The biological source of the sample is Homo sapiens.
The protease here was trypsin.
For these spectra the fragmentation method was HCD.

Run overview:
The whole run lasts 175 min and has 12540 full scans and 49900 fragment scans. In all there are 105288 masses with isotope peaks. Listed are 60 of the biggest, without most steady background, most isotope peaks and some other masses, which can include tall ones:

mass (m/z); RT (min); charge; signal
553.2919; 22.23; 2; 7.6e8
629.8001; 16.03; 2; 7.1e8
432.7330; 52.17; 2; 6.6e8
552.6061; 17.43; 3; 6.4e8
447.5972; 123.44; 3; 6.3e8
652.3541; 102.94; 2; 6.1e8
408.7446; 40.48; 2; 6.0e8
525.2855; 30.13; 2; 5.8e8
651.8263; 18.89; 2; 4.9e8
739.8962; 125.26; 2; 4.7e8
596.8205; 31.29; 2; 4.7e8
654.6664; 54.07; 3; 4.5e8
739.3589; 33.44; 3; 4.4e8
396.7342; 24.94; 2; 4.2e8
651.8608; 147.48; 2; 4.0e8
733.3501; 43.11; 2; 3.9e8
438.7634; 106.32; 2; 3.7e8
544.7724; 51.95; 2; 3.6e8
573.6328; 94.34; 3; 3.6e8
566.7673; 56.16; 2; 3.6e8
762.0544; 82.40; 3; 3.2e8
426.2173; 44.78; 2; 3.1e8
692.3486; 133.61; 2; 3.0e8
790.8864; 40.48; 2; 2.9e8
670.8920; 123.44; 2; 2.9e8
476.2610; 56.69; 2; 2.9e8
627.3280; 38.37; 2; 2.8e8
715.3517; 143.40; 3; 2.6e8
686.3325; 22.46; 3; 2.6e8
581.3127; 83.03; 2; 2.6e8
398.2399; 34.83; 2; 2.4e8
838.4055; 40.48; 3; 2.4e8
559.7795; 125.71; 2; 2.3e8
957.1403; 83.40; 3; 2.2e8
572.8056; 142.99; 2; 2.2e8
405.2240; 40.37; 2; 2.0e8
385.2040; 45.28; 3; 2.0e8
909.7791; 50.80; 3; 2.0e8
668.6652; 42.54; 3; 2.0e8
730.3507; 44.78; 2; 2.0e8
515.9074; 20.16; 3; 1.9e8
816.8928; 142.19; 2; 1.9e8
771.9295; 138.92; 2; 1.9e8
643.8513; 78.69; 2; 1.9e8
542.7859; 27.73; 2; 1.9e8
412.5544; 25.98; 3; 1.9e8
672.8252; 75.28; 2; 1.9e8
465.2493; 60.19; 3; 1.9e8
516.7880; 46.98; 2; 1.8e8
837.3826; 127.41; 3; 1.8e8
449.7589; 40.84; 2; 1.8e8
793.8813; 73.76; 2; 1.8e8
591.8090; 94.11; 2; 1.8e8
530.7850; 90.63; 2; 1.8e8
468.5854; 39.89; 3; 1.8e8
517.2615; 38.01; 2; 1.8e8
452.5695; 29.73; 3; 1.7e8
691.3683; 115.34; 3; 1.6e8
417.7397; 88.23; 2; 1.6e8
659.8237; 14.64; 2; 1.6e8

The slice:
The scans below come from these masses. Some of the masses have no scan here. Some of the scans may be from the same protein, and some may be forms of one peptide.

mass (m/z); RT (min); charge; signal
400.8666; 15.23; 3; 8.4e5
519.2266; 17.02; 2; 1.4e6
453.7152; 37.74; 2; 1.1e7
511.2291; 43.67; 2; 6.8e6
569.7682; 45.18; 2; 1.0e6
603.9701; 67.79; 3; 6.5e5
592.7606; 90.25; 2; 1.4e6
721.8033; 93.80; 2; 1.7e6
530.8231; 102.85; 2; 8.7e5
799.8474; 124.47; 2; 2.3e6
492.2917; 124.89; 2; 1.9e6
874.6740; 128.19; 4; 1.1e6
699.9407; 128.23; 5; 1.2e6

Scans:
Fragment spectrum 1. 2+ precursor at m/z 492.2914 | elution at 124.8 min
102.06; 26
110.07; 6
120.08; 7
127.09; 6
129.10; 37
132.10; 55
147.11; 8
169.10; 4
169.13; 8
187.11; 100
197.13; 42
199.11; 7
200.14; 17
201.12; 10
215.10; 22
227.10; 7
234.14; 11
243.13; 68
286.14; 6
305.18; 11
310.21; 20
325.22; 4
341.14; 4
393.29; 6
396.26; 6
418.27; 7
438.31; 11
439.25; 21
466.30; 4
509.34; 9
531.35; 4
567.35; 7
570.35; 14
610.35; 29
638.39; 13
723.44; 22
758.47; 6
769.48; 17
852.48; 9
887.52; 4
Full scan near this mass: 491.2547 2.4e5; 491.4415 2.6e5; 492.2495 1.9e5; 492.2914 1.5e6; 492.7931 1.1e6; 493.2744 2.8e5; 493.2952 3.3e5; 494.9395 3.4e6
Annotation: 102.06 imm(E) | 132.10 y1 | 169.13 int PV-28 | 187.11 a2 | 197.13 int PV | 199.11 b4-17^2 | 200.14 int AK | 215.10 b2 | 243.13 y2-18 | 286.14 b3 | 310.21 int PVI | 325.22 int KPV | 396.26 int VAKP | 438.31 int KPVI | 439.25 int PVIE | 570.35 y5 | 610.35 b6 | 723.44 b7 | 769.48 y7 | 852.48 b8
Proposed sequence: DVAKPVIEL
Posterior probability: 99%
From: Adenylate kinase 4, mitochondrial (AK4, P27144)

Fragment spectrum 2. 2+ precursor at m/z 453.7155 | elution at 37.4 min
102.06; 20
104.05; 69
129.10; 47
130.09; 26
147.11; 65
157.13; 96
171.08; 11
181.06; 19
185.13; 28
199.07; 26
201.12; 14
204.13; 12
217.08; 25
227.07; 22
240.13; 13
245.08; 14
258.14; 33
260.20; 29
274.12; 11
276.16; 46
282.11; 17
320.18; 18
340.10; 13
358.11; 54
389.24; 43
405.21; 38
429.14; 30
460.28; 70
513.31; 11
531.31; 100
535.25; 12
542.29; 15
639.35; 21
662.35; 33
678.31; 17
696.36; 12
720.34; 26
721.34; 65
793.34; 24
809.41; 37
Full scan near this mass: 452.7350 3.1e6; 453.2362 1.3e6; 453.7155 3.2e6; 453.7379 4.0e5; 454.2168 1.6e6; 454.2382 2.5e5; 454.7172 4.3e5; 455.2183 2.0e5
Annotation: 102.06 a1 | 104.05 imm(M) | 129.10 y1-18 | 130.09 y1-17 | 147.11 y1 | 157.13 int AL-28 | 185.13 int AL | 217.08 a2 | 227.07 b2-18 | 245.08 b2 | 258.14 y2-18 | 274.12 int MAA | 276.16 y2 | 358.11 b3-18 | 389.24 y3 | 429.14 b4-18 | 460.28 y4 | 531.31 y5 | 662.35 y6
Proposed sequence: EDMAALEK
Posterior probability: 99%
From: Tubulin alpha-1A chain (TUBA1A, Q71U36) (or a close relative)

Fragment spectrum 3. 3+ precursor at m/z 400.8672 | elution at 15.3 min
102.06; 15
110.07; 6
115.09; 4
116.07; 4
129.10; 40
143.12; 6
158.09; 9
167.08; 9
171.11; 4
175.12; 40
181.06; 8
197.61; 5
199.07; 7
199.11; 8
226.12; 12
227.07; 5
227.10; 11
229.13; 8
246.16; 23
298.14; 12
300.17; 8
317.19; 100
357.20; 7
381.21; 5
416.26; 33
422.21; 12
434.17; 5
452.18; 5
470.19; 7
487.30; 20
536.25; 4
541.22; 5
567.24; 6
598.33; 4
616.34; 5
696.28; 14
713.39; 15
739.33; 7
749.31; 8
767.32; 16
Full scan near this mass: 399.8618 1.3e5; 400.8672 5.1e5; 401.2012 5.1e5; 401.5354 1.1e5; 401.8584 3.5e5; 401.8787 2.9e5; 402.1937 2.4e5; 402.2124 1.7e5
Annotation: 102.06 a1 | 143.12 int AV-28 | 158.09 y1-17 | 171.11 int AV | 175.12 y1 | 199.11 int PE-28 | 227.07 b2-18 | 227.10 int PE | 229.13 y2-17 | 246.16 y2 | 298.14 int PEA | 300.17 y3-17 | 317.19 y3 | 357.20 y7^2 | 416.26 y4 | 470.19 b4-18 | 487.30 y5 | 567.24 b5-18 | 598.33 y6-18 | 616.34 y6 | 696.28 b6-18 | 713.39 y7 | 767.32 b7-18
Proposed sequence: EDDKPEAVAAR
Posterior probability: 99%
From: Adenylate kinase 4, mitochondrial (AK4, P27144)

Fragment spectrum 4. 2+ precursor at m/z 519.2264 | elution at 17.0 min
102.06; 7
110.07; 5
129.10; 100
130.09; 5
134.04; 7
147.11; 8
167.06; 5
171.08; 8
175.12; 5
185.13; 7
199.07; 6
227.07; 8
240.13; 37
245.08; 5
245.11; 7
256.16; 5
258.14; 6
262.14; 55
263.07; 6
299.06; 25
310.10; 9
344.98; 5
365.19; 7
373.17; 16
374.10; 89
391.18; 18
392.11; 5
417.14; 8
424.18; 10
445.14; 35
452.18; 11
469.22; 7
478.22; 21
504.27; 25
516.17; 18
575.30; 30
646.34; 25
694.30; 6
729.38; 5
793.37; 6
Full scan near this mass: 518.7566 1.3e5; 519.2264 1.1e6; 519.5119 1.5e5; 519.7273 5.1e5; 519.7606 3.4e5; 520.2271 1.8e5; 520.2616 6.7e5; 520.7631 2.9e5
Annotation: 102.06 a1 | 134.04 y1 | 185.13 int AL | 227.07 b2-18 | 240.13 int EK-18 | 245.08 b2 | 245.11 y2-17 | 256.16 int AAL | 258.14 int EK | 262.14 y2 | 263.07 int DM[+15.9949] | 373.17 y3-18 | 374.10 b3-18 | 391.18 y3 | 392.11 b3 | 445.14 b4-18 | 504.27 y4 | 516.17 b5-18 | 575.30 y5 | 646.34 y6 | 729.38 y7-64 | 793.37 y7
Proposed sequence: EDM[+15.9949]AALEKD
Posterior probability: 99%
From: Tubulin alpha-1A chain (TUBA1A, Q71U36) (or a close relative)

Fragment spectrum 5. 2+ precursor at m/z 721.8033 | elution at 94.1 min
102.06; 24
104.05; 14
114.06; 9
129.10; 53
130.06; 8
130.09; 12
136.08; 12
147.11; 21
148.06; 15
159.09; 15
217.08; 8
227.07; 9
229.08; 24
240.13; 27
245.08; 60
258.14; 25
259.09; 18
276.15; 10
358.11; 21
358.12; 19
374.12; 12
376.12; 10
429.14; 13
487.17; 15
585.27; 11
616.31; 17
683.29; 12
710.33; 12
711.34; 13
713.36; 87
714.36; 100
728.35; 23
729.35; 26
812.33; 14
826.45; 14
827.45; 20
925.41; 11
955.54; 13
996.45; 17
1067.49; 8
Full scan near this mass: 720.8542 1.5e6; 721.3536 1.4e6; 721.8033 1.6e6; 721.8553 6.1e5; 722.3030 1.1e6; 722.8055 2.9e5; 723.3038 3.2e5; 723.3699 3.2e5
Against scan 2, this peptide measures about 536.18 Da heavier. Shared peaks include that scan's b2. Shifted by that mass: scan 2's y1 to 683.29 (y5 here), y2 to 812.33 (y6 here), y3 to 925.41 (y7 here), y4 to 996.45 (y8 here), y5 to 1067.49 (y9 here).
Annotation: 102.06 a1 | 104.05 imm(M) | 136.08 imm(Y) | 148.06 y1 | 217.08 a2 | 227.07 b2-18 | 245.08 b2 | 259.09 y2-18 | 358.11 b3-18 | 376.12 b3 | 429.14 b4-18 | 683.29 y5 | 812.33 y6 | 925.41 y7 | 996.45 y8 | 1067.49 y9
Proposed sequence: EDMAALEKDYEE
Posterior probability: 99%
From: Tubulin alpha-1A chain (TUBA1A, Q71U36) (or a close relative)

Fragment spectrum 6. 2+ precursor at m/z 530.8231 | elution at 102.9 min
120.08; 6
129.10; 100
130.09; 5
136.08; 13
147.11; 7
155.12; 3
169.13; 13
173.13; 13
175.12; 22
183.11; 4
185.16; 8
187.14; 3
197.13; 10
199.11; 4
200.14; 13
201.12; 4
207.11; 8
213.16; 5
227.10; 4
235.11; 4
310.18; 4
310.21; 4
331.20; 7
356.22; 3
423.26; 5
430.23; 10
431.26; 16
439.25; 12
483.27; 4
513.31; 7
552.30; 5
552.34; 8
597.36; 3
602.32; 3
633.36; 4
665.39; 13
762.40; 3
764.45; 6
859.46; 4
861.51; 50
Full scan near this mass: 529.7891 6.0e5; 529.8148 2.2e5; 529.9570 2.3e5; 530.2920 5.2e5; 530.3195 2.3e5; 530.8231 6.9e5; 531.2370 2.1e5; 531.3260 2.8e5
Annotation: 129.10 y1-18 | 130.09 y1-17 | 136.08 imm(Y) | 147.11 y1 | 183.11 b2-17 | 200.14 b2 | 310.18 y2 | 310.21 int PVI | 356.22 int IEL | 423.26 y3 | 431.26 y7^2 | 439.25 int PVIE | 552.30 y4 | 552.34 int PVIEL | 665.39 y5 | 764.45 y6 | 861.51 y7
Proposed sequence: AKPVIELYK
Posterior probability: 99%
From: Adenylate kinase 4, mitochondrial (AK4, P27144)

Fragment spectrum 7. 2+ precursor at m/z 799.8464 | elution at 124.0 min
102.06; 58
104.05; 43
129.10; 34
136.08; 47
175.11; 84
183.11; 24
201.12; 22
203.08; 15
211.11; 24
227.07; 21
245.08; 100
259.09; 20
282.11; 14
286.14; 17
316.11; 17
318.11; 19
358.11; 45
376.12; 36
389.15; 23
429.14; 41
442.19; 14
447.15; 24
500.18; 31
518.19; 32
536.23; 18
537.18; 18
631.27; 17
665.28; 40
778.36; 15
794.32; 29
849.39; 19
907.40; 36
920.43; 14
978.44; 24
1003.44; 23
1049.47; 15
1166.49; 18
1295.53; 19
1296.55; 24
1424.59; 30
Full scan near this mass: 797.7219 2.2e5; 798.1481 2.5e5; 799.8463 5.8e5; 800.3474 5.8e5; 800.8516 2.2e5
Annotation: 102.06 a1 | 104.05 imm(M) | 136.08 imm(Y) | 175.11 y2 | 203.08 int MA | 227.07 b2-18 | 245.08 b2 | 259.09 int EE | 286.14 y3-18 | 318.11 int DMA | 358.11 b3-18 | 376.12 b3 | 389.15 int DMAA | 429.14 b4-18 | 447.15 b4 | 500.18 b5-18 | 518.19 b5 | 536.23 int EKDY | 537.18 int DYEE | 631.27 b6 | 1003.44 b9 | 1166.49 b10 | 1295.53 b11 | 1296.55 b11 isotope | 1424.59 b12
Proposed sequence: EDMAALEKDYEEVG
Posterior probability: 99%
From: Tubulin alpha-1A chain (TUBA1A, Q71U36) (or a close relative)

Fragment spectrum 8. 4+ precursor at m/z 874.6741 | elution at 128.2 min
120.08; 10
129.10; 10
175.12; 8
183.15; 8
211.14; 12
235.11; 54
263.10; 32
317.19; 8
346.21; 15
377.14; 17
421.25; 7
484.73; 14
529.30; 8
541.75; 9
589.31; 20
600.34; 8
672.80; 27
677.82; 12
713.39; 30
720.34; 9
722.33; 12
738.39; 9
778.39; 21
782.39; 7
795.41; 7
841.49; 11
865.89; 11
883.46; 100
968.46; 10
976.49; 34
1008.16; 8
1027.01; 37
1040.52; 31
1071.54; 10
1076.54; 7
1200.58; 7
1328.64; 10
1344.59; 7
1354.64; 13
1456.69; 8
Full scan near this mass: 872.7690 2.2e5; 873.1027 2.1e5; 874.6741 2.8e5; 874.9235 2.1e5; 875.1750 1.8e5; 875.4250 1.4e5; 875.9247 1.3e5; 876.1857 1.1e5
Compared with scan 3, the neutral mass is about 2295.09 Da heavier. The peaks in common include scan 3's y1, y3 and y7.
Annotation: 120.08 imm(F) | 175.12 y1 | 183.15 int PL-28 | 211.14 int PL | 235.11 a2 | 263.10 b2 | 317.19 y3 | 377.14 b3 | 421.25 y8^2 | 589.31 y16^3 | 672.80 b12^2 | 713.39 y7 | 720.34 y13-17^2 | 722.33 b13^2 | 778.39 y14^2 | 841.49 y8 | 865.89 b16^2 | 883.46 y16^2 | 976.49 y18^2 | 1008.16 y28^3 | 1027.01 y19^2 | 1040.52 y29^3 | 1071.54 y10 | 1076.54 y20^2 | 1200.58 y11 | 1328.64 y12 | 1344.59 b12 | 1456.69 y13
Proposed sequence: DFNPPHVHGIDDVTGEPLVQQEDDKPEAVAAR
Posterior probability: 99%
From: Adenylate kinase 4, mitochondrial (AK4, P27144)

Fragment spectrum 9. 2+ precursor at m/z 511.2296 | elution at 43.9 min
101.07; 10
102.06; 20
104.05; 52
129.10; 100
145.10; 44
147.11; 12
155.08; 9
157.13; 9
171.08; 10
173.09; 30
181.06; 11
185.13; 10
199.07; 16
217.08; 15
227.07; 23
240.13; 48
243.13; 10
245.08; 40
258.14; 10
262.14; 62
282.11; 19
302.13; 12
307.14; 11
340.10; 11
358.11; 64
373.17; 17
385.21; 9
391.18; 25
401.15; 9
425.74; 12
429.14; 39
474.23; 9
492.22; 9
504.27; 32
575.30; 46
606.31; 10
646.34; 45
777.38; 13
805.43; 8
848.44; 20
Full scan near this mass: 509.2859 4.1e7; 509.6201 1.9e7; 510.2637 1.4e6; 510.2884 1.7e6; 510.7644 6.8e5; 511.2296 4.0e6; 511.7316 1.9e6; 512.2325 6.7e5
Compared with scan 4, this peptide measures about 15.99 Da lighter. Recurring here: that scan's b2, y2, y3, y4, y5 and y6. Shifted by that mass: scan 4's y7 to 777.38.
Annotation: 102.06 a1 | 104.05 imm(M) | 157.13 int AL-28 | 185.13 int AL | 217.08 a2 | 227.07 b2-18 | 240.13 int EK-18 | 243.13 int LE | 245.08 b2 | 258.14 int EK | 262.14 y2 | 358.11 b3-18 | 373.17 y3-18 | 385.21 int AALE | 391.18 y3 | 429.14 b4-18 | 504.27 y4 | 575.30 y5 | 646.34 y6 | 777.38 y7
Proposed sequence: EDMAALEKD
Posterior probability: 99%
From: Tubulin alpha-1A chain (TUBA1A, Q71U36) (or a close relative)

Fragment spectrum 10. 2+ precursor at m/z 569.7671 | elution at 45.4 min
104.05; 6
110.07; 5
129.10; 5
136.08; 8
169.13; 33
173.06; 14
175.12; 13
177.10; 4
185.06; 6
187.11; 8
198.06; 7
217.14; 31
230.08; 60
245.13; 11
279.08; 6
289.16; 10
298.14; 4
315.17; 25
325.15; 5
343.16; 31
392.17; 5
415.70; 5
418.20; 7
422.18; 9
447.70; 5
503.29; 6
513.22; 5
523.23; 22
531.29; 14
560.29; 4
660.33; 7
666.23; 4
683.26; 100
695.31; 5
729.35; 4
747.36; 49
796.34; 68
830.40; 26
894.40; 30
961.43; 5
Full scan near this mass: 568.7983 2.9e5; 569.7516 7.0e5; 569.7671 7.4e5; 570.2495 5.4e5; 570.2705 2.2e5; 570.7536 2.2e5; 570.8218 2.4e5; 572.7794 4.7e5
Annotation: 104.05 imm(M) | 175.12 y1 | 217.14 a2 | 245.13 b2 | 289.16 y2 | 392.17 b3 | 415.70 y7-64^2 | 418.20 y3 | 447.70 y7^2 | 513.22 y8^2 | 531.29 y4 | 660.33 y5 | 729.35 y6-18 | 747.36 y6 | 830.40 y7-64 | 894.40 y7 | 961.43 y8-64
Proposed sequence: LMM[+15.9949]SELENR
Posterior probability: 99%
From: Adenylate kinase 4, mitochondrial (AK4, P27144)
Looks chimeric with: DGGLIC[+57.0215]TSC[+57.0215]R [z=2] - 173.06 b2 | 230.08 b3 | 343.16 b4 | 422.18 y3 | 523.23 y4 | 683.26 y5 | 796.34 y6

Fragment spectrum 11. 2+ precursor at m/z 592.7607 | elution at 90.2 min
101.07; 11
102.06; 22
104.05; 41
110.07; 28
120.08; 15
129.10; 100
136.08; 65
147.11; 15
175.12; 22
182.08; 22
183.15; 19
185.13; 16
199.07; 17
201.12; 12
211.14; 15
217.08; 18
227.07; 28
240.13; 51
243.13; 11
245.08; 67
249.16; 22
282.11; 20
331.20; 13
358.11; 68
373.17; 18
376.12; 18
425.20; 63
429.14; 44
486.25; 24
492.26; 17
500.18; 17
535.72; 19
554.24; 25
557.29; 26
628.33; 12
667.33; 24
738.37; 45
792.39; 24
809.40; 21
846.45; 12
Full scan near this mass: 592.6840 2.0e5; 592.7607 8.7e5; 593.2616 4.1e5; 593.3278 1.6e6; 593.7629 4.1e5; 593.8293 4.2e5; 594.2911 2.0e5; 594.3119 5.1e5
Compared with scan 9, the neutral mass is about 163.06 Da heavier. The peaks in common include that scan's b2. Moved by the same mass: scan 9's y2 to 425.20 (y3 here), y3 to 554.24 (y4 here), y4 to 667.33 (y5 here), y5 to 738.37 (y6 here), y6 to 809.40 (y7 here).
Annotation: 102.06 a1 | 104.05 imm(M) | 136.08 imm(Y) | 182.08 y1 | 185.13 int AL | 217.08 a2 | 227.07 b2-18 | 243.13 int LE | 245.08 b2 | 358.11 b3-18 | 373.17 int EKD | 376.12 b3 | 425.20 y3 | 429.14 b4-18 | 486.25 int LEKD | 500.18 b5-18 | 554.24 y4 | 667.33 y5 | 738.37 y6 | 809.40 y7
Proposed sequence: EDMAALEKDY
Posterior probability: 99%
From: Tubulin alpha-1A chain (TUBA1A, Q71U36) (or a close relative)

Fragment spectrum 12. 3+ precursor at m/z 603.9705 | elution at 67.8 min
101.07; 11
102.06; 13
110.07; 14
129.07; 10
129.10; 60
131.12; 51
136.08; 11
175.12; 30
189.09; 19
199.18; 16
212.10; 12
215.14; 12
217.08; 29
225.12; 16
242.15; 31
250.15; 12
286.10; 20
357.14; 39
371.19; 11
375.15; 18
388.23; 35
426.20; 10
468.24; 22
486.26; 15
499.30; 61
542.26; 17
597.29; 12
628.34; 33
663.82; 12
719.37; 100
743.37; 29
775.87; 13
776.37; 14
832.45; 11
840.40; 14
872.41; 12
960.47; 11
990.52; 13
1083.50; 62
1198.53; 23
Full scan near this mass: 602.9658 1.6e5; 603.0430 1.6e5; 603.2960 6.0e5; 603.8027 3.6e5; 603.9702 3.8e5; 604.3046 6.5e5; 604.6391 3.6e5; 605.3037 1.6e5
Annotation: 101.07 imm(Q) | 102.06 imm(E) | 175.12 y1 | 212.10 int PN | 225.12 b2-17 | 242.15 b2 | 250.15 y4^2 | 371.19 b3 | 486.26 int ELKD | 499.30 y4 | 542.26 y9^2 | 628.34 y5 | 663.82 y11^2 | 743.37 y6 | 775.87 y13-18^2 | 776.37 y13-17^2 | 840.40 y14-17^2 | 872.41 y7 | 1083.50 y9 | 1198.53 y10
Proposed sequence: LQELKDPNEDEPNIR
Posterior probability: 99%
From: Differentially expressed in FDCP 8 homolog (DEF8, Q6ZN54)

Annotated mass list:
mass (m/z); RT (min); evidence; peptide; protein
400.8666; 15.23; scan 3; EDDKPEAVAAR; AK4
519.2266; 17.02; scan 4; EDM[+15.9949]AALEKD; TUBA1A (or a close relative)
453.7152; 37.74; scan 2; EDMAALEK; TUBA1A (or a close relative)
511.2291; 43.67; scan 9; EDMAALEKD; TUBA1A (or a close relative)
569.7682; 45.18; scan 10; LMM[+15.9949]SELENR; AK4
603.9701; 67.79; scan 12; LQELKDPNEDEPNIR; DEF8
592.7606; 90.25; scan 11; EDMAALEKDY; TUBA1A (or a close relative)
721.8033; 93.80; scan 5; EDMAALEKDYEE; TUBA1A (or a close relative)
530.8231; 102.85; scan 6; AKPVIELYK; AK4
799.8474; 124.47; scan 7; EDMAALEKDYEEVG; TUBA1A (or a close relative)
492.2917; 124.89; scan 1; DVAKPVIEL; AK4
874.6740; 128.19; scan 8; DFNPPHVHGIDDVTGEPLVQQEDDKPEAVAAR; AK4
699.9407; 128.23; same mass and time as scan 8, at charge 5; DFNPPHVHGIDDVTGEPLVQQEDDKPEAVAAR; AK4

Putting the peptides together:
- Scans 1, 3, 6, 8 and 10: 5 peptides of Adenylate kinase 4, mitochondrial (AK4, P27144). These scans cover residues 72-80, 139-170 and 176-186 of its 223 residues.
- Scans 2, 4, 5, 7, 9 and 11: 5 peptides of Tubulin alpha-1A chain (TUBA1A, Q71U36). These scans cover residues 423-436 of its 451 residues. Each could also come from a close relative.